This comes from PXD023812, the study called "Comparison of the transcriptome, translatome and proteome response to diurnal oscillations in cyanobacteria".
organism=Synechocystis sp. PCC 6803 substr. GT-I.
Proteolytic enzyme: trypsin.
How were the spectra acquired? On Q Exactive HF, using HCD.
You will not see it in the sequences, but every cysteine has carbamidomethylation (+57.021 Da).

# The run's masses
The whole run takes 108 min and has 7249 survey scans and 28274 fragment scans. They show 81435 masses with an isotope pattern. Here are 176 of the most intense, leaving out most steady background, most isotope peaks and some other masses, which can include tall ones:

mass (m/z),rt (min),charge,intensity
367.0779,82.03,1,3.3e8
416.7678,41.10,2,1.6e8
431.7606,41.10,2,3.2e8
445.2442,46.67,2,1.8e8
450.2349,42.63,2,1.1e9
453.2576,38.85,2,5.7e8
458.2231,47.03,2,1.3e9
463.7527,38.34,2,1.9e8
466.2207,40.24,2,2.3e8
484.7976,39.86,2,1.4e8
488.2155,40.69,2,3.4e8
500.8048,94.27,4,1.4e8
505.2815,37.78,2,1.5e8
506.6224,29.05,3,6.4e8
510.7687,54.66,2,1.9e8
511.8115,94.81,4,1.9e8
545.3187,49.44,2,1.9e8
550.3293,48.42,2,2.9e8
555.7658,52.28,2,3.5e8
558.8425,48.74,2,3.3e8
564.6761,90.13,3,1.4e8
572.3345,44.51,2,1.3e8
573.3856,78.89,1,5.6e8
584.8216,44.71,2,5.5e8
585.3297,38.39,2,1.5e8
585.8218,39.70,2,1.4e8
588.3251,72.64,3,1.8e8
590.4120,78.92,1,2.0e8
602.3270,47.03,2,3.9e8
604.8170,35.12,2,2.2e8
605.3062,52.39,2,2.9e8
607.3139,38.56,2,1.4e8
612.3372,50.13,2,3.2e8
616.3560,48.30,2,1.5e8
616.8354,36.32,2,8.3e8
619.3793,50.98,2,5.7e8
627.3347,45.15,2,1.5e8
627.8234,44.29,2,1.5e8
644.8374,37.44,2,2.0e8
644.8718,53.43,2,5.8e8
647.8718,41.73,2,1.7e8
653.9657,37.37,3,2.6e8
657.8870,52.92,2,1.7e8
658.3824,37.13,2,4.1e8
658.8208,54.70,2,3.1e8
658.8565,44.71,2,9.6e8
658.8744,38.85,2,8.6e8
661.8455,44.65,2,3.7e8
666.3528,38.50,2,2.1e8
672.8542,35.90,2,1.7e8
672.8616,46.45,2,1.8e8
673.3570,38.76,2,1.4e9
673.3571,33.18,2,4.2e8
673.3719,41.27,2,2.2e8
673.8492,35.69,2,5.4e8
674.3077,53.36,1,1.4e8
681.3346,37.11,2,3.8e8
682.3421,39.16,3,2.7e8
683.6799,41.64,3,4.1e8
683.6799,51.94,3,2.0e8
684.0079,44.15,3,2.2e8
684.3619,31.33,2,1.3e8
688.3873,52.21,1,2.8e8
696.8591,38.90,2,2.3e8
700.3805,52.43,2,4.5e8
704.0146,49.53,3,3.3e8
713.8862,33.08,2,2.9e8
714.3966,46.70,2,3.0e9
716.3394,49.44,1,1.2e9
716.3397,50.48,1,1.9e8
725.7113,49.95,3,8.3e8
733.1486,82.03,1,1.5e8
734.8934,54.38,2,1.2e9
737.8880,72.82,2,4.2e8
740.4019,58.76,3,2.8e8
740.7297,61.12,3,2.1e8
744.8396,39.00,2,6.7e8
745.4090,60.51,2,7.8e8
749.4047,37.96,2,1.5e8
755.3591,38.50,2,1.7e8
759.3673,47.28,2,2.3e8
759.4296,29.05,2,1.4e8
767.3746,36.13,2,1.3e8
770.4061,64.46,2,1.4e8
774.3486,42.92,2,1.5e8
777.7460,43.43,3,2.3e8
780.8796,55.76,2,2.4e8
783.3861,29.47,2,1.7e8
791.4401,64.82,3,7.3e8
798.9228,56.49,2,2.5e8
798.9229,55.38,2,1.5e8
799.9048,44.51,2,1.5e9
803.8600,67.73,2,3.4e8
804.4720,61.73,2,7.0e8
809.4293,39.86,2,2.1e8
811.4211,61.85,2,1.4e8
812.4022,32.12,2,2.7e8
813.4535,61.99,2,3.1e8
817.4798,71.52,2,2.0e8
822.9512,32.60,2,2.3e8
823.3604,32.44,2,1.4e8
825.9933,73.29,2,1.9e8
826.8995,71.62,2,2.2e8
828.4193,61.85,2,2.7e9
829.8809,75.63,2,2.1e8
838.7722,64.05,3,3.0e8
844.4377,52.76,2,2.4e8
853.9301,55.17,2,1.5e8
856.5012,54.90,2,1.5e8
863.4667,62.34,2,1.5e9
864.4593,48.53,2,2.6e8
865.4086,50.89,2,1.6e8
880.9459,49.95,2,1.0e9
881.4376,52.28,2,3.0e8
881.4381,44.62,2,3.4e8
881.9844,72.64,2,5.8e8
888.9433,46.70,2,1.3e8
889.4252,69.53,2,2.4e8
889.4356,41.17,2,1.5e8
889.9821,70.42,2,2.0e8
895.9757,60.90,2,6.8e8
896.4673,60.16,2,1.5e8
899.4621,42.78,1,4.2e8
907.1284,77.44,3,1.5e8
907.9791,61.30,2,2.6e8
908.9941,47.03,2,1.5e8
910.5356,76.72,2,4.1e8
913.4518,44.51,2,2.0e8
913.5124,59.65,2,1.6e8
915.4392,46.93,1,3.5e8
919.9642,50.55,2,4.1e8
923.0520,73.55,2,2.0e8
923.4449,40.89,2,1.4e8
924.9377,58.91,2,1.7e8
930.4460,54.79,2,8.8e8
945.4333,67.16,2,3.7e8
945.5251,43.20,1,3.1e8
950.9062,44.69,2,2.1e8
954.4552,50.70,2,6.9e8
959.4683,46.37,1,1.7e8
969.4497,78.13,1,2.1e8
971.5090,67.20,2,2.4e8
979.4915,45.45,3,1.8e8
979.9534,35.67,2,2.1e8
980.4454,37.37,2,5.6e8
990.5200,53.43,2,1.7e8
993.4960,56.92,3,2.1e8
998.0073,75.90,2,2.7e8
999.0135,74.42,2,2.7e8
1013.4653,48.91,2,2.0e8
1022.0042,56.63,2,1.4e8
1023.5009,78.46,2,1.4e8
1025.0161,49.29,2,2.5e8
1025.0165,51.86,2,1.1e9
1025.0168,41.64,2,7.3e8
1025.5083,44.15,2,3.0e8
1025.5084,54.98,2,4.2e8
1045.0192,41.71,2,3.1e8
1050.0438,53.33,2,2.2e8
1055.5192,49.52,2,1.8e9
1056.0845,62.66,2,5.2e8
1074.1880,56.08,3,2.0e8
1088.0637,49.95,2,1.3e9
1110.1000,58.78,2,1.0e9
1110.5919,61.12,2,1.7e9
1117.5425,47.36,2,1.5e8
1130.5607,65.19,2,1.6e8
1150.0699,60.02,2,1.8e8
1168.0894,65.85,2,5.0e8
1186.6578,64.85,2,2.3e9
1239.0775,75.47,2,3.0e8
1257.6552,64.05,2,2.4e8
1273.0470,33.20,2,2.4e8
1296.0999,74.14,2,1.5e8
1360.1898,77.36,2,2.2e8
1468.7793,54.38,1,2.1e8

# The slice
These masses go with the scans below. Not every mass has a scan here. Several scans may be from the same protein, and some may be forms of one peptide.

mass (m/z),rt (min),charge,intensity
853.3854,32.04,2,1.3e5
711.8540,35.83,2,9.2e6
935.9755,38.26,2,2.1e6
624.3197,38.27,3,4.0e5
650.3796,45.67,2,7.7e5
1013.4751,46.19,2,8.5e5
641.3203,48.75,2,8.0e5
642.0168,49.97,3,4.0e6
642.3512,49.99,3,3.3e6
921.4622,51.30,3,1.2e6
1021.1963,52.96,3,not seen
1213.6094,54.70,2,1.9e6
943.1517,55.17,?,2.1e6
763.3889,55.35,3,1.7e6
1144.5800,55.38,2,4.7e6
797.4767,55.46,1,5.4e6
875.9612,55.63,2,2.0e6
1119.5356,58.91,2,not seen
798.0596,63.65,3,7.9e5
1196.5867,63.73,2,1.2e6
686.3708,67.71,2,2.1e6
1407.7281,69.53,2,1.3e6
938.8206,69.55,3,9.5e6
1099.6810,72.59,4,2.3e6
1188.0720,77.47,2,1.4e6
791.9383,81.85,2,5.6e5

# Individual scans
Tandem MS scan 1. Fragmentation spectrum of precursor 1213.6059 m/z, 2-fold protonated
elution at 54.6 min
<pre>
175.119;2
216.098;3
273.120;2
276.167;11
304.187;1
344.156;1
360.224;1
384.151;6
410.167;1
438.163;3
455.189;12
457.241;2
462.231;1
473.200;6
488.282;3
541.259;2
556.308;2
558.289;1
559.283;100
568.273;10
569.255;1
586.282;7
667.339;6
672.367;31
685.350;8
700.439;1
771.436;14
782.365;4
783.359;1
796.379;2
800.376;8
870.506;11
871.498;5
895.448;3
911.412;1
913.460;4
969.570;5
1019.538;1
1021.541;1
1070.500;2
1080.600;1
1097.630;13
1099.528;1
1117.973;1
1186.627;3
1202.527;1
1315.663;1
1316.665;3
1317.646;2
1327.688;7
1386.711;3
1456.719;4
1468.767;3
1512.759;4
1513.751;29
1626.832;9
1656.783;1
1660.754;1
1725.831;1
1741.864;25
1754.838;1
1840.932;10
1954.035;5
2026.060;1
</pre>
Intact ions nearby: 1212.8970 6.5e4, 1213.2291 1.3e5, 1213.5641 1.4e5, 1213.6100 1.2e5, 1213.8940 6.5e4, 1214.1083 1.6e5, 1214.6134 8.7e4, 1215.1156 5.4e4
Candidate sequences:
1. EGSQALVDIGEDN(+0.98)QVVVIPGETR (prob. 98%)
From: ATP-dependent Clp protease regulatory subunit (clpC, Q55662)
Fragment matches:
- 175.119: y1
- 276.167: y2
- 462.231: y4
- 559.283: y5
- 672.367: y6
- 771.436: y7
- 870.506: y8
- 969.570: y9
- 1097.630: y10
- 1327.688: y12
- 1456.719: y13
- 1513.751: y14
- 1626.832: y15
- 1741.864: y16
- 1840.932: y17
- 1954.035: y18
- 473.200: b5
- 586.282: b6
- 685.350: b7
- 800.376: b8
- 913.460: b9
- 1099.528: b11
- 1754.838: b17
- 1080.600: y10-NH3
- 384.151: b4-H2O
- 455.189: b5-H2O
- 568.273: b6-H2O
- 569.255: b6-NH3
- 667.339: b7-H2O
- 782.365: b8-H2O
- 783.359: b8-NH3
- 895.448: b9-H2O
- 558.289: a6
- 216.098: int. SQ
- 273.120: int. GSQ
- 344.156: int. GSQA

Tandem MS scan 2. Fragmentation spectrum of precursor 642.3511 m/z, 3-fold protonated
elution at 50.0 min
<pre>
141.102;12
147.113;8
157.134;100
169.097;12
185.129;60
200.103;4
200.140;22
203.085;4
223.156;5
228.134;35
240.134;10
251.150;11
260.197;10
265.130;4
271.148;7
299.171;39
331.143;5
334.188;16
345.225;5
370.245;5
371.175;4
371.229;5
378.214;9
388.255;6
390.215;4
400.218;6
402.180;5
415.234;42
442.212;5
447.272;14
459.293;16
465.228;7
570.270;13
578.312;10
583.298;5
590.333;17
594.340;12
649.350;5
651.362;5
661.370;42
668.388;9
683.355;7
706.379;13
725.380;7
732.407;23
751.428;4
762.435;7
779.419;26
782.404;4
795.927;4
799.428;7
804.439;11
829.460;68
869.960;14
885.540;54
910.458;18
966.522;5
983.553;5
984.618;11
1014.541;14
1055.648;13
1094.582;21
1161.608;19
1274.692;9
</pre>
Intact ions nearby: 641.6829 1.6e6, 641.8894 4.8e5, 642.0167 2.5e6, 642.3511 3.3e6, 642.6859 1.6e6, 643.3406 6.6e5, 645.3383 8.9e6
Candidate sequences:
1. AIMPVHLFGQPAAMAQIK selected as M+2 (prob. 99%)
From: Pleiotropic regulatory protein (degT, P74668)
Fragment matches:
- 147.113: y1
- 260.197: y2
- 388.255: y3
- 459.293: y4
- 590.333: y5
- 661.370: y6
- 732.407: y7
- 829.460: y8
- 415.234: y8^2
- 1014.541: y10
- 1161.608: y11
- 1274.692: y12
- 706.379: y13^2
- 804.439: y15^2
- 869.960: y16^2
- 185.129: b2
- 649.350: b6
- 762.435: b7
- 966.522: b9
- 1094.582: b10
- 370.245: y3-H2O
- 371.229: y3-NH3
- 795.927: y15-NH3^2
- 157.134: a2
- 141.102: int. PA-CO
- 169.097: int. PA
- 200.103: int. AQ
- 203.085: int. AM
- 223.156: int. HL-CO
- 240.134: int. PAA
- 251.150: int. HL
- 331.143: int. MAQ
- 334.188: int. PVH
- 371.175: int. PAAM
- 402.180: int. AMAQ
- 442.212: int. PAAMA
- 447.272: int. PVHL
- 465.228: int. MPVH
- 570.270: int. PAAMAQ
- 594.340: int. PVHLF
- 651.362: int. PVHLFG

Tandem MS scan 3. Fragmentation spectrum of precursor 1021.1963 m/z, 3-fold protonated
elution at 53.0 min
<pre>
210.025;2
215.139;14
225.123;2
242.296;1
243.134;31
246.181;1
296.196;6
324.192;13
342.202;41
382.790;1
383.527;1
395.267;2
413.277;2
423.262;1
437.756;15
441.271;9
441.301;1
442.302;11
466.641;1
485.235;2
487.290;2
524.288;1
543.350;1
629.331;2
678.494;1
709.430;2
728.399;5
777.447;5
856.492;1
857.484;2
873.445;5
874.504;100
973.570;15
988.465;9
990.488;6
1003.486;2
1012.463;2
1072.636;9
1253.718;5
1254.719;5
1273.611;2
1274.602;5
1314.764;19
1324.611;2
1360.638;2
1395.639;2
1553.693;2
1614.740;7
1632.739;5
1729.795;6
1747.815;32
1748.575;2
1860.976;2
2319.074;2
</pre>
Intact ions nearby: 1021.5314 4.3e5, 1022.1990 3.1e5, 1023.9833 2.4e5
Candidate sequences: none found

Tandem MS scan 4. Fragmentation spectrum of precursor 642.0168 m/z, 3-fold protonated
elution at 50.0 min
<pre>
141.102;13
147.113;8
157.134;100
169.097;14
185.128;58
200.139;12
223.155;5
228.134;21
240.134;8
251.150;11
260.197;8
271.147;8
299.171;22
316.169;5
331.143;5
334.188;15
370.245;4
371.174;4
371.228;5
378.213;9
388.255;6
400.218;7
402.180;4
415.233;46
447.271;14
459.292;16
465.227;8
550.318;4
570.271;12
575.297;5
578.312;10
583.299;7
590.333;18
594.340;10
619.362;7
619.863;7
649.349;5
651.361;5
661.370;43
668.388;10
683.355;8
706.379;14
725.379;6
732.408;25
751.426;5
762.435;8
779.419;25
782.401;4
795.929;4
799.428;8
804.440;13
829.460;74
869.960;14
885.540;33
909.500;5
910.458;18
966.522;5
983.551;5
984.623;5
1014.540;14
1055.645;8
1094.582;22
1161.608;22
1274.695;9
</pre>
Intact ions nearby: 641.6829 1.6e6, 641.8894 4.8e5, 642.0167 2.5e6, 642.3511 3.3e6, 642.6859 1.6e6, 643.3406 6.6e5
Candidate sequences:
1. AIMPVHLFGQPAAMAQIK selected as M+1 (prob. 99%)
From: Pleiotropic regulatory protein (degT, P74668)
Fragment matches:
- 147.113: y1
- 260.197: y2
- 388.255: y3
- 459.292: y4
- 590.333: y5
- 661.370: y6
- 732.408: y7
- 829.460: y8
- 415.233: y8^2
- 1014.540: y10
- 1161.608: y11
- 1274.695: y12
- 706.379: y13^2
- 804.440: y15^2
- 869.960: y16^2
- 185.128: b2
- 316.169: b3
- 649.349: b6
- 762.435: b7
- 909.500: b8
- 966.522: b9
- 1094.582: b10
- 370.245: y3-H2O
- 371.228: y3-NH3
- 795.929: y15-NH3^2
- 157.134: a2
- 141.102: int. PA-CO
- 169.097: int. PA
- 223.155: int. HL-CO
- 240.134: int. PAA
- 251.150: int. HL
- 331.143: int. MAQ
- 334.188: int. PVH
- 371.174: int. PAAM
- 402.180: int. AMAQ
- 447.271: int. PVHL
- 465.227: int. MPVH
- 570.271: int. PAAMAQ
- 594.340: int. PVHLF
- 651.361: int. PVHLFG

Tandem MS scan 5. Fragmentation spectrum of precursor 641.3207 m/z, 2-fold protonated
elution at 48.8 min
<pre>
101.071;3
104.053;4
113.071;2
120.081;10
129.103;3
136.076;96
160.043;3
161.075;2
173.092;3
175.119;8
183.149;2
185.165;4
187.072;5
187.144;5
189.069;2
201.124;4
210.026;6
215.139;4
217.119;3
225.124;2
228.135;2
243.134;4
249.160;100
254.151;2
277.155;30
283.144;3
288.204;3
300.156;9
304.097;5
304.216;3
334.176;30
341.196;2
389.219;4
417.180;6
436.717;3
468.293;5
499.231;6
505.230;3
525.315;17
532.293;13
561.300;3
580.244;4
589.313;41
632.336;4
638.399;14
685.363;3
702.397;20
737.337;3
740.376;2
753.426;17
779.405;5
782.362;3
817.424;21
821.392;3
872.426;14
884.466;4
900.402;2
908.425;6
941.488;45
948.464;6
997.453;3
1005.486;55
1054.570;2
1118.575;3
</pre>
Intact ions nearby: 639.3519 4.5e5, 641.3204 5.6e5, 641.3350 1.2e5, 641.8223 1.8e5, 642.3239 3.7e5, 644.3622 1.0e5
Candidate sequences:
1. YLGMDIGPM(+15.99)LR (prob. 99%)
From: Ribose-phosphate pyrophosphokinase (prs, Q55848)
Fragment matches:
- 175.119: y1
- 288.204: y2
- 532.293: y4
- 589.313: y5
- 702.397: y6
- 817.424: y7
- 948.464: y8
- 1005.486: y9
- 1118.575: y10
- 277.155: b2
- 334.176: b3
- 580.244: b5
- 468.293: y4-CH4SO
- 525.315: y5-CH4SO
- 638.399: y6-CH4SO
- 753.426: y7-CH4SO
- 884.466: y8-CH4SO
- 941.488: y9-CH4SO
- 1054.570: y10-CH4SO
- 249.160: a2
- 161.075: int. GM-CO
- 189.069: int. GM
- 304.097: int. GMD
- 417.180: int. LGMD
- 104.053: immonium M
- 136.076: immonium Y

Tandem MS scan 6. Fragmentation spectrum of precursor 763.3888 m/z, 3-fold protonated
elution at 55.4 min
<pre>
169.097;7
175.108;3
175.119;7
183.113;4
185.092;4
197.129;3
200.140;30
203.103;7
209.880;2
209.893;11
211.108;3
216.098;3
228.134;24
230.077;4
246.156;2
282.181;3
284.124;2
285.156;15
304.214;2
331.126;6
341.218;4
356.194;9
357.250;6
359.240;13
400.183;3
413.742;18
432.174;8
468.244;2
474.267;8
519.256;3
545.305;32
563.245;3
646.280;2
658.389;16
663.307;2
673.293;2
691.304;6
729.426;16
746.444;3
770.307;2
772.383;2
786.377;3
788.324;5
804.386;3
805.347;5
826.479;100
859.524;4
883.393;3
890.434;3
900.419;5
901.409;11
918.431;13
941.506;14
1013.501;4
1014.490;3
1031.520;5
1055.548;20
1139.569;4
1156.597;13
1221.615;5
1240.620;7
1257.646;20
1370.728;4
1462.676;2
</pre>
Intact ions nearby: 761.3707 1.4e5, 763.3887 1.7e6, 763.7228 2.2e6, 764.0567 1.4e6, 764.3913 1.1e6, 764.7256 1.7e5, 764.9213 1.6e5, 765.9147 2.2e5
Candidate sequences:
1. NLGAYGDGGLITTNDPAIADLAR (prob. 99%)
From: Pleiotropic regulatory protein (degT, P74668)
Fragment matches:
- 175.119: y1
- 246.156: y2
- 359.240: y3
- 474.267: y4
- 545.305: y5
- 658.389: y6
- 729.426: y7
- 826.479: y8
- 413.742: y8^2
- 941.506: y9
- 1055.548: y10
- 1156.597: y11
- 1257.646: y12
- 1370.728: y13
- 228.134: b2
- 285.156: b3
- 356.194: b4
- 519.256: b5
- 691.304: b7
- 805.347: b9
- 918.431: b10
- 1031.520: b11
- 1462.676: b15
- 1139.569: y11-NH3
- 1240.620: y12-NH3
- 211.108: b2-NH3
- 673.293: b7-H2O
- 788.324: b9-NH3
- 900.419: b10-H2O
- 901.409: b10-NH3
- 1013.501: b11-H2O
- 1014.490: b11-NH3
- 200.140: a2
- 663.307: a7
- 890.434: a10
- 169.097: int. PA
- 175.108: int. TT-CO
- 185.092: int. TT-H2O
- 203.103: int. TT
- 216.098: int. TN
- 230.077: int. ND
- 282.181: int. PAI
- 284.124: int. DPA
- 331.126: int. TND
- 341.218: int. GGLI
- 432.174: int. TTND
- 468.244: int. PAIAD

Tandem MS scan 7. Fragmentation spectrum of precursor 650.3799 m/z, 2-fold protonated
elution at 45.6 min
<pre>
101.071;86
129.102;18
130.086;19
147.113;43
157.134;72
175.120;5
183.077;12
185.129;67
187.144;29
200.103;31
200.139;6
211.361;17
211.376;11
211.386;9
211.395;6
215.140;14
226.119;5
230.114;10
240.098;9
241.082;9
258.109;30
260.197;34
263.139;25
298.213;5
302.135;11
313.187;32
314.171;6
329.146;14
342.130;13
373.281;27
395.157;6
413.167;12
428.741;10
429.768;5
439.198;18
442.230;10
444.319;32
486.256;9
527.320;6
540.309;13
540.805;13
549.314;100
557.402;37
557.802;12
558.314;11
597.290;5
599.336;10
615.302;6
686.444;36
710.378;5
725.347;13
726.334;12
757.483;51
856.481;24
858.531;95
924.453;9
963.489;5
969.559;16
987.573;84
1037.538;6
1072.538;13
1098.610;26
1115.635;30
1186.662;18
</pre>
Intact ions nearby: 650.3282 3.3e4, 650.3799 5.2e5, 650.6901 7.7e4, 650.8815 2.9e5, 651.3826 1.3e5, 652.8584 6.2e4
Candidate sequences:
1. LAQETAELALLK (prob. 99%)
From: Formyltetrahydrofolate deformylase (purU, Q55135)
Fragment matches:
- 147.113: y1
- 260.197: y2
- 373.281: y3
- 444.319: y4
- 557.402: y5
- 686.444: y6
- 757.483: y7
- 858.531: y8
- 429.768: y8^2
- 987.573: y9
- 1115.635: y10
- 558.314: y10^2
- 1186.662: y11
- 185.129: b2
- 313.187: b3
- 442.230: b4
- 129.102: y1-H2O
- 130.086: y1-NH3
- 969.559: y9-H2O
- 1098.610: y10-NH3
- 549.314: y10-H2O^2
- 597.290: b6-NH3
- 725.347: b7-H2O
- 726.334: b7-NH3
- 157.134: a2
- 200.103: int. AQ
- 230.114: int. QE-CO
- 240.098: int. QE-H2O
- 258.109: int. QE
- 298.213: int. LAL
- 302.135: int. ETA
- 314.171: int. AEL
- 329.146: int. AQE
- 101.071: immonium Q

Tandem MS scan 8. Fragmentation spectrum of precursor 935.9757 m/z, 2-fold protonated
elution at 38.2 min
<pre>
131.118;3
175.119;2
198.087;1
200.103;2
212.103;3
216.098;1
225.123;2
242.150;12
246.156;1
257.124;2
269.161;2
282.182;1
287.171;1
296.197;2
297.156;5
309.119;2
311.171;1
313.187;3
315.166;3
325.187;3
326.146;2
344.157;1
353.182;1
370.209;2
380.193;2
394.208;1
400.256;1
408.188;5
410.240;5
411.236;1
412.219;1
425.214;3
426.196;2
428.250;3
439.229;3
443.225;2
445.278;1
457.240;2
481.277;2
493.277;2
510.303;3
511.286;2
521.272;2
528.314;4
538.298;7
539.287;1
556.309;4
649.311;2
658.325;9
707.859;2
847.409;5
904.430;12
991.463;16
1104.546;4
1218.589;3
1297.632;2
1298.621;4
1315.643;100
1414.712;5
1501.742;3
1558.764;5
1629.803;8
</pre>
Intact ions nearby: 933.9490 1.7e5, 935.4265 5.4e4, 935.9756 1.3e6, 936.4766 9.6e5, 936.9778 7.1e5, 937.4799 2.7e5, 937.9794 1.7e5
Candidate sequences:
1. LQAGSVPNLSGPTGTNMAR (prob. 99%)
From: Slr1908 protein (slr1908, P73103)
Fragment matches:
- 175.119: y1
- 246.156: y2
- 649.311: y6
- 847.409: y8
- 904.430: y9
- 991.463: y10
- 1104.546: y11
- 1218.589: y12
- 1315.643: y13
- 658.325: y13^2
- 1414.712: y14
- 707.859: y14^2
- 1501.742: y15
- 1558.764: y16
- 1629.803: y17
- 242.150: b2
- 313.187: b3
- 370.209: b4
- 457.240: b5
- 556.309: b6
- 1297.632: y13-H2O
- 1298.621: y13-NH3
- 225.123: b2-NH3
- 353.182: b4-NH3
- 439.229: b5-H2O
- 538.298: b6-H2O
- 539.287: b6-NH3
- 528.314: a6
- 198.087: int. TN-H2O
- 200.103: int. QA
- 212.103: int. PN
- 216.098: int. TN
- 257.124: int. QAG
- 297.156: int. NLS-H2O
- 311.171: int. VPN
- 315.166: int. NLS
- 325.187: int. PNL
- 344.157: int. QAGS
- 412.219: int. PNLS

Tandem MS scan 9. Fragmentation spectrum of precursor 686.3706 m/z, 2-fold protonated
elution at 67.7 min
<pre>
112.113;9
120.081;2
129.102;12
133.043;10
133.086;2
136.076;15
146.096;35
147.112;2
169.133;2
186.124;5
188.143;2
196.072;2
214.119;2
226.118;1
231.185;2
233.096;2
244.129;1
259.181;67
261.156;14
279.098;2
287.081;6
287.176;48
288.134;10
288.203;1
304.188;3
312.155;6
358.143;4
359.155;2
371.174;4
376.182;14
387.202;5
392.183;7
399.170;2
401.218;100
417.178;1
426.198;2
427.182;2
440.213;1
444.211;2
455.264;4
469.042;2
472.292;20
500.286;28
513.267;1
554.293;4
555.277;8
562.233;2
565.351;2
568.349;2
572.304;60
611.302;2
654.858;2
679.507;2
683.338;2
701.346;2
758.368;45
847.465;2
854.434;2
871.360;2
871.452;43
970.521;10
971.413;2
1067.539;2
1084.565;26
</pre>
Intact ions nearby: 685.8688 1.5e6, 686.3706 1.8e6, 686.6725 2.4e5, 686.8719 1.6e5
Candidate sequences: no reliable match

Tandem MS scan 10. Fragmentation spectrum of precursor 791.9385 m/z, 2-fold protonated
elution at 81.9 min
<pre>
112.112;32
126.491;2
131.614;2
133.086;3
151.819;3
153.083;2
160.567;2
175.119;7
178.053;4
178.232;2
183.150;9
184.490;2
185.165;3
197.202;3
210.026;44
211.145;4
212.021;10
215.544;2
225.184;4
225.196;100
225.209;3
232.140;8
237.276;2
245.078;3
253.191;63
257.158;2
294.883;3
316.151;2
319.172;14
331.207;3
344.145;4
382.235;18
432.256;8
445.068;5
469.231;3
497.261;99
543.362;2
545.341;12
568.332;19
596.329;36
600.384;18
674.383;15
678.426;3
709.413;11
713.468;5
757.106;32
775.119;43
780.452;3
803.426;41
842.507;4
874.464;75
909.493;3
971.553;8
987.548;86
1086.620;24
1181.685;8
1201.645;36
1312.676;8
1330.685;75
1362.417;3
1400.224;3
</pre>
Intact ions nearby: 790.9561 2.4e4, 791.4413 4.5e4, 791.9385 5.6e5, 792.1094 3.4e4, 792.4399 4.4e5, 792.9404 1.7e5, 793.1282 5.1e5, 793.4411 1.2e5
Candidate sequences:
1. (+26.02)-LLEDVLAEEILSGR (prob. 85%)
2. anything else (prob. 15%)
From: ATP-dependent Clp protease regulatory subunit (clpC, Q55662)
Fragment matches:
- 175.119: y1
- 232.140: y2
- 319.172: y3
- 432.256: y4
- 545.341: y5
- 674.383: y6
- 803.426: y7
- 874.464: y8
- 987.548: y9
- 1086.620: y10
- 1201.645: y11
- 1330.685: y12
- 253.191: b2
- 382.235: b3
- 497.261: b4
- 596.329: b5
- 709.413: b6
- 780.452: b7
- 909.493: b8
- 1312.676: y12-H2O
- 112.112: a1
- 225.196: a2
- 568.332: a5
- 245.078: int. ED
- 344.145: int. EDV

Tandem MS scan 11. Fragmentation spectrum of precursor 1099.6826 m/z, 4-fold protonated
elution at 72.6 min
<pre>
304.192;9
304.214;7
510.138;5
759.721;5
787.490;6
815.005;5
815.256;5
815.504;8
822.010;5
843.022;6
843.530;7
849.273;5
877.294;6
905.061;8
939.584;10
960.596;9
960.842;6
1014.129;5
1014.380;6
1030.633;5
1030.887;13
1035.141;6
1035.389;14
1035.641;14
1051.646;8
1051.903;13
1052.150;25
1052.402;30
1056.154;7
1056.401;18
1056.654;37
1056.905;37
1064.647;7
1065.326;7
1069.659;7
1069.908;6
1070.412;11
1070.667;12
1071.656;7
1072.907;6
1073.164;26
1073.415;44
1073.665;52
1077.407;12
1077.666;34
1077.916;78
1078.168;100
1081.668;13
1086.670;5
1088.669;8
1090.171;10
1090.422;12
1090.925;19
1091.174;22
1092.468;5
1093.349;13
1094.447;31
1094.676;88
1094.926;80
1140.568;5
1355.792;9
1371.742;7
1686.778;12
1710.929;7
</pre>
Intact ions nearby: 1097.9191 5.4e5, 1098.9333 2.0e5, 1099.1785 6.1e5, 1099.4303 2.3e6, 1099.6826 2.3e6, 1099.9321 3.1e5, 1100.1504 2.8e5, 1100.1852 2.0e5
Candidate sequences: no peptide assigned

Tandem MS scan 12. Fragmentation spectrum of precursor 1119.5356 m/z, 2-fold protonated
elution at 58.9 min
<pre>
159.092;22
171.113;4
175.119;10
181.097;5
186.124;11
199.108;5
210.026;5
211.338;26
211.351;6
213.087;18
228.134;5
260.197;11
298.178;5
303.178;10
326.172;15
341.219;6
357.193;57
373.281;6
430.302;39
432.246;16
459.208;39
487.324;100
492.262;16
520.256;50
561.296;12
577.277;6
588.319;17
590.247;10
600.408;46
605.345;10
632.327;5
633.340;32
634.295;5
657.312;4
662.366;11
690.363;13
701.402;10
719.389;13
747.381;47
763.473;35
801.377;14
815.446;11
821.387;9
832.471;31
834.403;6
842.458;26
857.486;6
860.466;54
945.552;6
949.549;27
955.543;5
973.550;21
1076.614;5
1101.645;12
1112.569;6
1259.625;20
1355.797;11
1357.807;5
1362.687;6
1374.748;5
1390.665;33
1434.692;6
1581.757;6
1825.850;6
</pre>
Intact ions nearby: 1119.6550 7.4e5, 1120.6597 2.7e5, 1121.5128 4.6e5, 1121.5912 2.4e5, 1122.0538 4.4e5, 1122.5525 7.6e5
Candidate sequences:
1. TPTLDEFGSNLTQMAAEGKLD (prob. 85%)
2. anything else (prob. 15%)
From: ATP-dependent Clp protease regulatory subunit (clpC, Q55662)
Fragment matches:
- 432.246: y4
- 632.327: y6
- 834.403: y8
- 1434.692: y14
- 1581.757: y15
- 199.108: b2
- 657.312: b6
- 181.097: b2-H2O
- 171.113: a2

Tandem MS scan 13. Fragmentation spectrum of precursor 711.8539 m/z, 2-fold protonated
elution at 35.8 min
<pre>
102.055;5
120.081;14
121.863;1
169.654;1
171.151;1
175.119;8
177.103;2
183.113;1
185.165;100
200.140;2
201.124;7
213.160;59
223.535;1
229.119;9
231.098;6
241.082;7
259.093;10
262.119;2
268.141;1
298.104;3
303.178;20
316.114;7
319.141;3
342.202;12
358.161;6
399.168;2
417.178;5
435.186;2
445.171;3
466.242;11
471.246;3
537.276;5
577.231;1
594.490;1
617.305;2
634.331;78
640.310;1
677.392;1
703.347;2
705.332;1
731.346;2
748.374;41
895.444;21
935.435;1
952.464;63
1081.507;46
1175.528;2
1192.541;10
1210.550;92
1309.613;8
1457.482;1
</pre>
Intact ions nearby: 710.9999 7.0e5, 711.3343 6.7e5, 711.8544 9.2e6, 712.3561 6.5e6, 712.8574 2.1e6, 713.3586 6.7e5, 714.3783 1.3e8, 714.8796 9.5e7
Candidate sequences:
1. IVEEGFNPAYGAR (prob. 99%)
From: ATP-dependent Clp protease regulatory subunit (clpC, Q55662)
Fragment matches:
- 175.119: y1
- 303.178: y3
- 466.242: y4
- 537.276: y5
- 634.331: y6
- 748.374: y7
- 895.444: y8
- 952.464: y9
- 1081.507: y10
- 1210.550: y11
- 1309.613: y12
- 213.160: b2
- 342.202: b3
- 471.246: b4
- 617.305: y6-NH3
- 731.346: y7-NH3
- 935.435: y9-NH3
- 1192.541: y11-H2O
- 185.165: a2
- 703.347: precursor-NH3^2
- 201.124: int. VE-CO
- 229.119: int. VE
- 231.098: int. EE-CO
- 241.082: int. EE-H2O
- 259.093: int. EE
- 262.119: int. FN
- 298.104: int. EEG-H2O
- 316.114: int. EEG
- 319.141: int. GFN
- 358.161: int. VEE
- 102.055: immonium E
- 120.081: immonium F

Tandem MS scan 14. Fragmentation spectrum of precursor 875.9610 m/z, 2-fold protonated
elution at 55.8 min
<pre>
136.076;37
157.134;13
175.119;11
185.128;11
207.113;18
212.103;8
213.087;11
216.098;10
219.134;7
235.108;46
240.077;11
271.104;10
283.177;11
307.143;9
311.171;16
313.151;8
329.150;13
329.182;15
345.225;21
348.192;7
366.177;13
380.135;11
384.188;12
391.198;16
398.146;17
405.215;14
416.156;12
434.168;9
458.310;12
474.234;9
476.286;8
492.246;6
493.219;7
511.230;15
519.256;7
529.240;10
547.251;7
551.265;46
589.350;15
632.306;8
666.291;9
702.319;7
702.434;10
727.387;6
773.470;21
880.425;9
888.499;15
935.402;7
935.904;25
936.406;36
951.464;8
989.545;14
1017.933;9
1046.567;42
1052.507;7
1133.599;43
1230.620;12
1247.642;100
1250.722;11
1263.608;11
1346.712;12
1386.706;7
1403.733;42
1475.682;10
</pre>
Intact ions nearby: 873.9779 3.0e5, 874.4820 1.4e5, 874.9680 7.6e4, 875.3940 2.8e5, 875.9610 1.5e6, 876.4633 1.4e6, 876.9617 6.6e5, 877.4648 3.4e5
Candidate sequences:
1. YAIGVNSGTDALMIGLR (prob. 99%)
From: Pleiotropic regulatory protein (degT, P74668)
Fragment matches:
- 175.119: y1
- 345.225: y3
- 458.310: y4
- 589.350: y5
- 702.434: y6
- 773.470: y7
- 888.499: y8
- 989.545: y9
- 1046.567: y10
- 1133.599: y11
- 1247.642: y12
- 1346.712: y13
- 1403.733: y14
- 235.108: b2
- 348.192: b3
- 405.215: b4
- 1230.620: y12-NH3
- 1386.706: y14-NH3
- 207.113: a2
- 136.076: immonium Y
Probably mixed in: AINESDMCMVPDPNTATIDPFCK, 3+, precursor 876.05. Ions: b2 185.128, y2 307.143, y4 551.265, y5 666.291, y7 880.425, y8 951.464, y9 1052.507, y11 1263.608, y13 1475.682

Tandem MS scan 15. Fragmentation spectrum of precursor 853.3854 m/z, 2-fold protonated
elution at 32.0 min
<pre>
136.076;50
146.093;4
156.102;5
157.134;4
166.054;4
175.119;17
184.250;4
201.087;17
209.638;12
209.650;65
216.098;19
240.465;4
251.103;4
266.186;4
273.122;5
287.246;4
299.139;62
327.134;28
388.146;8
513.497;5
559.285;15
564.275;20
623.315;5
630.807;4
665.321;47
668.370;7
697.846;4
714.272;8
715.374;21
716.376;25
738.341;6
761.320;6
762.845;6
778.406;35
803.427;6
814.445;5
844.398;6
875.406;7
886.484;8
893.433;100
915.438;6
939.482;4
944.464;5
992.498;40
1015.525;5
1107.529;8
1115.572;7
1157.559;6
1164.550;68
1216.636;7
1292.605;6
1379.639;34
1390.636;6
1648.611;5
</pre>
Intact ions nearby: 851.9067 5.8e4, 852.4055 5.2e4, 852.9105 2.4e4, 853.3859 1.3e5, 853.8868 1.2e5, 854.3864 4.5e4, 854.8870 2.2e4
Candidate sequences:
1. YYSQGDVN(+0.98)LTGSTGSR (prob. 99%)
From: Slr1908 protein (slr1908, P73103)
Fragment matches:
- 175.119: y1
- 564.275: y6
- 665.321: y7
- 778.406: y8
- 893.433: y9
- 992.498: y10
- 1107.529: y11
- 1164.550: y12
- 1292.605: y13
- 1379.639: y14
- 327.134: b2
- 714.272: b6
- 762.845: y15-H2O^2
- 299.139: a2
- 216.098: int. SQ
- 251.103: int. YS
- 273.122: int. SQG
- 388.146: int. SQGD
- 136.076: immonium Y

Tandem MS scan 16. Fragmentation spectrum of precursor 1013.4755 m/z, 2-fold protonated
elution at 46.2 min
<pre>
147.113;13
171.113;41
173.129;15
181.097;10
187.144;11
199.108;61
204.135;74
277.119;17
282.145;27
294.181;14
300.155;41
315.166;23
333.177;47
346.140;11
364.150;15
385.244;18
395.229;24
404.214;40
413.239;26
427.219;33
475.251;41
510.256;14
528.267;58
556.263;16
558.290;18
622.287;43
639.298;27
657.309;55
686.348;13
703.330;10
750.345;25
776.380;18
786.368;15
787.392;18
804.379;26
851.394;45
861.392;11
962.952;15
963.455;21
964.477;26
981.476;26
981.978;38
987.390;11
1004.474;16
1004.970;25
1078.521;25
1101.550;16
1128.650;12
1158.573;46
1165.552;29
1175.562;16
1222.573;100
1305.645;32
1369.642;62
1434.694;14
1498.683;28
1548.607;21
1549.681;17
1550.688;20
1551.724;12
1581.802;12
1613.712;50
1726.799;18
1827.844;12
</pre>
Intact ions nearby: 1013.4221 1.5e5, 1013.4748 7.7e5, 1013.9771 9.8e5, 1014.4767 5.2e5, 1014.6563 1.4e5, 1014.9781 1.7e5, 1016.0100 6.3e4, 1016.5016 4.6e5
Compared with scan 12, the neutral mass is about 212.12 Da lighter. Shared peaks include scan 12's b2 and b6. Shifted by that mass: that scan's y8 to 622.287 (y6 here), y14 to 1222.573 (y12 here), y15 to 1369.642 (y13 here).
Candidate sequences:
1. TPTLDEFGSNLTQM(+15.99)AAEGK (prob. 99%)
From: ATP-dependent Clp protease regulatory subunit (clpC, Q55662)
Fragment matches:
- 147.113: y1
- 204.135: y2
- 333.177: y3
- 404.214: y4
- 475.251: y5
- 622.287: y6
- 750.345: y7
- 851.394: y8
- 964.477: y9
- 1078.521: y10
- 1165.552: y11
- 1222.573: y12
- 1369.642: y13
- 1498.683: y14
- 1613.712: y15
- 1726.799: y16
- 1827.844: y17
- 962.952: y18^2
- 199.108: b2
- 300.155: b3
- 413.239: b4
- 528.267: b5
- 657.309: b6
- 804.379: b7
- 861.392: b8
- 1175.562: b11
- 315.166: y3-H2O
- 558.290: y6-CH4SO
- 686.348: y7-CH4SO
- 787.392: y8-CH4SO
- 1101.550: y11-CH4SO
- 1158.573: y12-CH4SO
- 1305.645: y13-CH4SO
- 1434.694: y14-CH4SO
- 181.097: b2-H2O
- 282.145: b3-H2O
- 395.229: b4-H2O
- 510.256: b5-H2O
- 639.298: b6-H2O
- 786.368: b7-H2O
- 171.113: a2
- 385.244: a4
- 776.380: a7
- 981.476: precursor-CH4SO^2
- 1004.474: precursor-H2O^2
- 1004.970: precursor-NH3^2
- 277.119: int. EF
- 427.219: int. PTLD
- 556.263: int. PTLDE
- 703.330: int. PTLDEF
- 963.455: y18^2 isotope
- 981.978: precursor-CH4SO^2 isotope

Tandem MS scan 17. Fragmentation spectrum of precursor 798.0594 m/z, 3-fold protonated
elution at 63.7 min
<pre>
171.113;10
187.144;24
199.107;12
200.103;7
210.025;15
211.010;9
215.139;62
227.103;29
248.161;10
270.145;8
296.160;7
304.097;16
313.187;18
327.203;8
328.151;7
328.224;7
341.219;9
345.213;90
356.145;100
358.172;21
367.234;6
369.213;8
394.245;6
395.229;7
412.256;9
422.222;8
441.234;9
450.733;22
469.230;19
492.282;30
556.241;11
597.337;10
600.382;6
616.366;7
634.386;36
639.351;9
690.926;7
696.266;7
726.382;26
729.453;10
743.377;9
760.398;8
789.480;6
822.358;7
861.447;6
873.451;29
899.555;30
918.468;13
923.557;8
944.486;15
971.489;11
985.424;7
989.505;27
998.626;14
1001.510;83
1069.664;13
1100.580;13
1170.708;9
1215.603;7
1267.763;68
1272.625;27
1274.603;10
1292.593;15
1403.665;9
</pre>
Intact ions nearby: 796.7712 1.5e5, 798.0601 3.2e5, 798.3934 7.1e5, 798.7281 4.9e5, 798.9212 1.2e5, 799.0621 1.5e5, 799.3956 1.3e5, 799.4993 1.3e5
Candidate sequences:
1. QALVGQYTGAMGDVGAFSFFPTK (prob. 99%)
From: Pleiotropic regulatory protein (degT, P74668)
Fragment matches:
- 248.161: y2
- 345.213: y3
- 492.282: y4
- 639.351: y5
- 726.382: y6
- 873.451: y7
- 944.486: y8
- 1001.510: y9
- 1100.580: y10
- 1215.603: y11
- 1272.625: y12
- 1403.665: y13
- 200.103: b2
- 313.187: b3
- 412.256: b4
- 597.337: b6
- 760.398: b7
- 861.447: b8
- 918.468: b9
- 989.505: b10
- 1292.593: b13
- 327.203: y3-H2O
- 296.160: b3-NH3
- 394.245: b4-H2O
- 395.229: b4-NH3
- 743.377: b7-NH3
- 971.489: b10-H2O
- 171.113: int. PT-CO
- 199.107: int. PT
- 304.097: int. MGD
- 341.219: int. ALVG
Probably mixed in: TLIPTAVGILTGLPTK, 2+, precursor 797.99. Ions: b2 215.139, b3 328.224, y6 616.366, y7 729.453, y9 899.555, y10 998.626, y11 1069.664, y12 1170.708, y13 1267.763

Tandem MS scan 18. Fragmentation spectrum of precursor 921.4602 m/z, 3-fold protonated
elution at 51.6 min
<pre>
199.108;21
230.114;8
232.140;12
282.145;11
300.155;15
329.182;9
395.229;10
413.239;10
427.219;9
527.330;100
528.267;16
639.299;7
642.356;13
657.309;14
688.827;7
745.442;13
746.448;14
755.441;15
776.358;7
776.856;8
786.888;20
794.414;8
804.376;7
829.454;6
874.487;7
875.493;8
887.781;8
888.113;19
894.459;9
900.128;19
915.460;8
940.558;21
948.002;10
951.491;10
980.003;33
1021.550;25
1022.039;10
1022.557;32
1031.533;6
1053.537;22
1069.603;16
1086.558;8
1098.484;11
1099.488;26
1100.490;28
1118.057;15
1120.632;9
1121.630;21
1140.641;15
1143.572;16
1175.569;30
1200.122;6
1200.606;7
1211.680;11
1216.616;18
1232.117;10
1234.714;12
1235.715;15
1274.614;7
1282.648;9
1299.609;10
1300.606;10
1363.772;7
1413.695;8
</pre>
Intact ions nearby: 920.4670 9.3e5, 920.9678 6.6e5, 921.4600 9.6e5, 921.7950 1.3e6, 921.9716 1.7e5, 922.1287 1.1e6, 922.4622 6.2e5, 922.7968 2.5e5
Compared with scan 16, this peptide measures about 736.42 Da heavier. Recurring here: that scan's b2, b3, b4, b5, b6, b7 and b11. Shifted by that mass: that scan's y2 to 940.558 (y9 here), y3 to 1069.603 (y10 here), y4 to 1140.641 (y11 here), y5 to 1211.680 (y12 here).
Candidate sequences:
1. TPTLDEFGSNLTQM(+15.99)AAEGKLDPVVGR (prob. 99%)
From: ATP-dependent Clp protease regulatory subunit (clpC, Q55662)
Fragment matches:
- 232.140: y2
- 527.330: y5
- 642.356: y6
- 755.441: y7
- 940.558: y9
- 1069.603: y10
- 1140.641: y11
- 1211.680: y12
- 794.414: y15^2
- 951.491: y18^2
- 980.003: y19^2
- 1053.537: y20^2
- 1118.057: y21^2
- 1232.117: y23^2
- 1282.648: y24^2
- 887.781: y25^3
- 199.108: b2
- 300.155: b3
- 413.239: b4
- 528.267: b5
- 657.309: b6
- 804.376: b7
- 1175.569: b11
- 948.002: y19-CH4SO^2
- 1200.122: y23-CH4SO^2
- 282.145: b3-H2O
- 395.229: b4-H2O
- 639.299: b6-H2O
- 900.128: precursor-CH4SO^3
- 915.460: precursor-H2O^3
- 230.114: int. TQ
- 329.182: int. NLT
- 427.219: int. PTLD
- 888.113: y25^3 isotope
Probably mixed in: MGSDSGALVFEPSTVTIK, 2+, precursor 919.96. Ions: y7 745.442, y8 874.487, y9 1021.550, y10 1120.632

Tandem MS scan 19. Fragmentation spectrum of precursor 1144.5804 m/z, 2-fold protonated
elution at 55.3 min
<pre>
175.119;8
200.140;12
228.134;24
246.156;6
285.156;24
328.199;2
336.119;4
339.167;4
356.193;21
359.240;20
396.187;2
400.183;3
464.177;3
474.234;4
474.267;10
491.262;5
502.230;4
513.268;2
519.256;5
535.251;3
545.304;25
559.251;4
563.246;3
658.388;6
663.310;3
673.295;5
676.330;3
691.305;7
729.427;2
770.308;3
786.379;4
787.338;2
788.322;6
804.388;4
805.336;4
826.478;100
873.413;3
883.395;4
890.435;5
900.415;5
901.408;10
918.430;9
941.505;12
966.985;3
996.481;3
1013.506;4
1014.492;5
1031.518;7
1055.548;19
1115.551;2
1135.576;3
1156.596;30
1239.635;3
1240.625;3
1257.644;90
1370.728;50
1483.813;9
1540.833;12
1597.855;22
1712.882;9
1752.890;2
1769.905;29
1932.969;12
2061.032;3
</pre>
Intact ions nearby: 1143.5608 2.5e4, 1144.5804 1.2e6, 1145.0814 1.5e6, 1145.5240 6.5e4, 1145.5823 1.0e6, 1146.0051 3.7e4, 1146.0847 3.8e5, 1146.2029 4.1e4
The same neutral mass as scan 6, at another charge and at about the same time. Recurring here: that scan's y6, y7, y8, y9, y10, y11, y12 and y13.
Candidate sequences:
1. NLGAYGDGGLITTNDPAIADLAR (prob. 99%)
From: Pleiotropic regulatory protein (degT, P74668)
Fragment matches:
- 175.119: y1
- 246.156: y2
- 359.240: y3
- 474.267: y4
- 545.304: y5
- 658.388: y6
- 729.427: y7
- 826.478: y8
- 941.505: y9
- 1055.548: y10
- 1156.596: y11
- 1257.644: y12
- 1370.728: y13
- 1483.813: y14
- 1540.833: y15
- 1597.855: y16
- 1712.882: y17
- 1769.905: y18
- 1932.969: y19
- 966.985: y19^2
- 2061.032: y21
- 228.134: b2
- 285.156: b3
- 356.193: b4
- 519.256: b5
- 691.305: b7
- 918.430: b10
- 1031.518: b11
- 1239.635: y12-H2O
- 1240.625: y12-NH3
- 1752.890: y18-NH3
- 339.167: b4-NH3
- 502.230: b5-NH3
- 559.251: b6-NH3
- 673.295: b7-H2O
- 787.338: b9-H2O
- 788.322: b9-NH3
- 900.415: b10-H2O
- 901.408: b10-NH3
- 1013.506: b11-H2O
- 1014.492: b11-NH3
- 200.140: a2
- 328.199: a4
- 491.262: a5
- 663.310: a7
- 890.435: a10
- 1135.576: precursor-H2O^2
- 336.119: int. YGD

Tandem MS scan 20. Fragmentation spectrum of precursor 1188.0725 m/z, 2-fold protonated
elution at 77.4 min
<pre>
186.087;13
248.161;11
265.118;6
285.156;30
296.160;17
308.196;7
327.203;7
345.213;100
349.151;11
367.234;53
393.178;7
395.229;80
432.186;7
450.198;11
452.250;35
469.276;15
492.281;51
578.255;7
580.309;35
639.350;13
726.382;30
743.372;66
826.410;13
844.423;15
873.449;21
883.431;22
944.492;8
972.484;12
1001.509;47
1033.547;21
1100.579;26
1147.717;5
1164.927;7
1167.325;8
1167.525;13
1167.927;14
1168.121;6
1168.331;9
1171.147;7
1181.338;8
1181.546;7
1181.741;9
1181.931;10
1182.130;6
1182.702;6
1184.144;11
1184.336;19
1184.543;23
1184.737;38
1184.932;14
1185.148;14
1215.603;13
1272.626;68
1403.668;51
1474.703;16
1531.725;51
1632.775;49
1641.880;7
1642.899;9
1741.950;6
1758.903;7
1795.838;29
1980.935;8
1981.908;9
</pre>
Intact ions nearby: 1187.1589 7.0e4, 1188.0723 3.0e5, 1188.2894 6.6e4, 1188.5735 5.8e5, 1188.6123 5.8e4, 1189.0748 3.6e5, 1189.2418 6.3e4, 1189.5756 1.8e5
Against scan 17, this peptide measures about 17.03 Da lighter. The peaks in common include scan 17's y6, y7, y8, y9, y10, y11, y12 and y13. Moved by the same mass: that scan's b3 to 296.160, b4 to 395.229, b6 to 580.309, b7 to 743.372, b8 to 844.423.
Candidate sequences:
1. (-17.03)-QALVGQYTGAMGDVGAFSFFPTK (prob. 99%)
From: Pleiotropic regulatory protein (degT, P74668)
Fragment matches:
- 248.161: y2
- 345.213: y3
- 492.281: y4
- 639.350: y5
- 726.382: y6
- 873.449: y7
- 944.492: y8
- 1001.509: y9
- 1100.579: y10
- 1215.603: y11
- 1272.626: y12
- 1403.668: y13
- 1474.703: y14
- 1531.725: y15
- 1632.775: y16
- 1795.838: y17
- 296.160: b3
- 395.229: b4
- 452.250: b5
- 580.309: b6
- 743.372: b7
- 844.423: b8
- 972.484: b10
- 327.203: y3-H2O
- 826.410: b8-H2O
- 883.431: b9-H2O
- 367.234: a4
- 186.087: int. GQ
- 265.118: int. YT
- 285.156: int. VGQ
- 349.151: int. GQY
- 393.178: int. QYT
- 450.198: int. GQYT

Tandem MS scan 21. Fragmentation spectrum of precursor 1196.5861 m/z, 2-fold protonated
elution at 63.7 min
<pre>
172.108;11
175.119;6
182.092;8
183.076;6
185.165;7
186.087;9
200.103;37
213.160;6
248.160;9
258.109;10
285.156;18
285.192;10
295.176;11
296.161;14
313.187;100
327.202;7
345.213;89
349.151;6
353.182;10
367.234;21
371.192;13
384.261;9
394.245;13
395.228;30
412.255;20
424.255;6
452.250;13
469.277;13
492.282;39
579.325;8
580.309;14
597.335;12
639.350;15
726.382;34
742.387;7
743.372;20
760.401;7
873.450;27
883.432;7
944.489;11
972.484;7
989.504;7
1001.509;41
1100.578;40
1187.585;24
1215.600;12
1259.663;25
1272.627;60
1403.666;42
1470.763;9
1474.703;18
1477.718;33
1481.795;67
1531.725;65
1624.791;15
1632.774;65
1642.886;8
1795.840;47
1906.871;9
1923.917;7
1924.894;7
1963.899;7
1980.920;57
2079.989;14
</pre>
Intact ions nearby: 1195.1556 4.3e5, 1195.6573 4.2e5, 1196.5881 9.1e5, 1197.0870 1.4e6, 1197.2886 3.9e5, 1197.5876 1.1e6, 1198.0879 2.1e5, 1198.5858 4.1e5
Same neutral mass as scan 17, at another charge and at about the same time. The peaks in common include scan 17's y6, y7, y8, y9, y10, y11, y12 and y13.
Candidate sequences:
1. QALVGQYTGAMGDVGAFSFFPTK (prob. 99%)
From: Pleiotropic regulatory protein (degT, P74668)
Fragment matches:
- 248.160: y2
- 345.213: y3
- 492.282: y4
- 639.350: y5
- 726.382: y6
- 873.450: y7
- 944.489: y8
- 1001.509: y9
- 1100.578: y10
- 1215.600: y11
- 1272.627: y12
- 1403.666: y13
- 1474.703: y14
- 1531.725: y15
- 1632.774: y16
- 1795.840: y17
- 1980.920: y19
- 2079.989: y20
- 200.103: b2
- 313.187: b3
- 412.255: b4
- 469.277: b5
- 597.335: b6
- 760.401: b7
- 989.504: b10
- 327.202: y3-H2O
- 1906.871: y18-NH3
- 1963.899: y19-NH3
- 182.092: b2-H2O
- 183.076: b2-NH3
- 295.176: b3-H2O
- 296.161: b3-NH3
- 394.245: b4-H2O
- 395.228: b4-NH3
- 452.250: b5-NH3
- 579.325: b6-H2O
- 580.309: b6-NH3
- 742.387: b7-H2O
- 743.372: b7-NH3
- 972.484: b10-NH3
- 172.108: a2
- 285.192: a3
- 384.261: a4
- 1187.585: precursor-H2O^2
- 185.165: int. LV-CO
- 186.087: int. GQ
- 213.160: int. LV
- 285.156: int. VGQ
- 349.151: int. GQY

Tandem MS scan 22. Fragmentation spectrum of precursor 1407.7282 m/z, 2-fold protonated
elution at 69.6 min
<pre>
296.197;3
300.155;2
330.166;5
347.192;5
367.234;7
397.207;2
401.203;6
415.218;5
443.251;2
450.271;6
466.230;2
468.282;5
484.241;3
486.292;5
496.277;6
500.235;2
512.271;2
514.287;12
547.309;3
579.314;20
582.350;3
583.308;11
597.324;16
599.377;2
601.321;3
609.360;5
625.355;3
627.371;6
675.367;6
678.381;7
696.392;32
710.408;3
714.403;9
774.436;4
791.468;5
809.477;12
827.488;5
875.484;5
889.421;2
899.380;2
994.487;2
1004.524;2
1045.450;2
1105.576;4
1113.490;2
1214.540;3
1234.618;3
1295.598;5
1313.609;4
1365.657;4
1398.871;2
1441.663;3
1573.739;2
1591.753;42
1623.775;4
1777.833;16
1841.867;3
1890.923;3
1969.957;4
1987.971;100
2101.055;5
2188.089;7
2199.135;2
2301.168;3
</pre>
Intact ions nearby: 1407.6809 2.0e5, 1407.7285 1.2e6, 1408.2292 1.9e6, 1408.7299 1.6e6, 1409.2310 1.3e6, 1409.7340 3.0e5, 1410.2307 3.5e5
Candidate sequences:
1. LATEVLSLPIWPEMETETVQTVAEK (prob. 99%)
From: Pleiotropic regulatory protein (degT, P74668)
Fragment matches:
- 347.192: y3
- 547.309: y5
- 675.367: y6
- 774.436: y7
- 875.484: y8
- 1004.524: y9
- 1105.576: y10
- 1234.618: y11
- 1365.657: y12
- 1591.753: y14
- 1777.833: y15
- 889.421: y15^2
- 1890.923: y16
- 1987.971: y17
- 994.487: y17^2
- 2101.055: y18
- 2188.089: y19
- 2301.168: y20
- 415.218: b4
- 514.287: b5
- 627.371: b6
- 714.403: b7
- 827.488: b8
- 330.166: y3-NH3
- 1573.739: y14-H2O
- 1969.957: y17-H2O
- 397.207: b4-H2O
- 496.277: b5-H2O
- 609.360: b6-H2O
- 696.392: b7-H2O
- 809.477: b8-H2O
- 486.292: a5
- 599.377: a6
- 300.155: int. VAE
- 401.203: int. ATEV
- 443.251: int. TEVL

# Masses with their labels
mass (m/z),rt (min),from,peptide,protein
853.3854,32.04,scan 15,YYSQGDVN(+0.98)LTGSTGSR,Slr1908 protein (P73103)
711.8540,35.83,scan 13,IVEEGFNPAYGAR,clpC
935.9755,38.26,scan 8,LQAGSVPNLSGPTGTNMAR,Slr1908 protein (P73103)
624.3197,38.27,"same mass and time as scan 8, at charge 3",LQAGSVPNLSGPTGTNMAR,Slr1908 protein (P73103)
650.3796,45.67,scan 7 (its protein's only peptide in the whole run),LAQETAELALLK,purU (rests on one peptide)
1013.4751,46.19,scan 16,TPTLDEFGSNLTQM(+15.99)AAEGK,clpC
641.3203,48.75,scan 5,YLGMDIGPM(+15.99)LR,prs
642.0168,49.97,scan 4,AIMPVHLFGQPAAMAQIK selected as M+1,degT
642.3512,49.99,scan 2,AIMPVHLFGQPAAMAQIK selected as M+2,degT
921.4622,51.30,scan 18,TPTLDEFGSNLTQM(+15.99)AAEGKLDPVVGR,clpC
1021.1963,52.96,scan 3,unknown,-
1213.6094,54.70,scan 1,EGSQALVDIGEDN(+0.98)QVVVIPGETR,clpC
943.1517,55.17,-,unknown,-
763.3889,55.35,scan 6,NLGAYGDGGLITTNDPAIADLAR,degT
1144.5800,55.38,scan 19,NLGAYGDGGLITTNDPAIADLAR,degT
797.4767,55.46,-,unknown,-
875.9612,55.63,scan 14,YAIGVNSGTDALMIGLR,degT
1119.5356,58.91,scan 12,TPTLDEFGSNLTQMAAEGKLD,clpC
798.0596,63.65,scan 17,QALVGQYTGAMGDVGAFSFFPTK,degT
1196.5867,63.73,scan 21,QALVGQYTGAMGDVGAFSFFPTK,degT
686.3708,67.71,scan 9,unknown,-
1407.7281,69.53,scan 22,LATEVLSLPIWPEMETETVQTVAEK,degT
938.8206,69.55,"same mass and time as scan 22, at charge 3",LATEVLSLPIWPEMETETVQTVAEK,degT
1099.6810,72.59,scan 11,unknown,-
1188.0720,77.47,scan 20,(-17.03)-QALVGQYTGAMGDVGAFSFFPTK,degT
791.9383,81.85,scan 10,(+26.02)-LLEDVLAEEILSGR,clpC

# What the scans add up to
- Scans 1, 10, 12, 13, 16 and 18: 6 peptides of ATP-dependent Clp protease regulatory subunit (clpC, Q55662). These scans cover residues 160-185, 754-766, 775-788 and 791-813 of its 821 residues.
- Scans 2, 4, 6, 14, 17, 19, 20, 21 and 22: 5 peptides of Pleiotropic regulatory protein (degT, P74668). These scans cover residues 53-69, 127-144, 183-228 and 353-377 of its 385 residues.
- Scans 8 and 15: 2 peptides of Slr1908 protein (slr1908, P73103). These scans cover residues 256-274 and 422-437 of its 591 residues.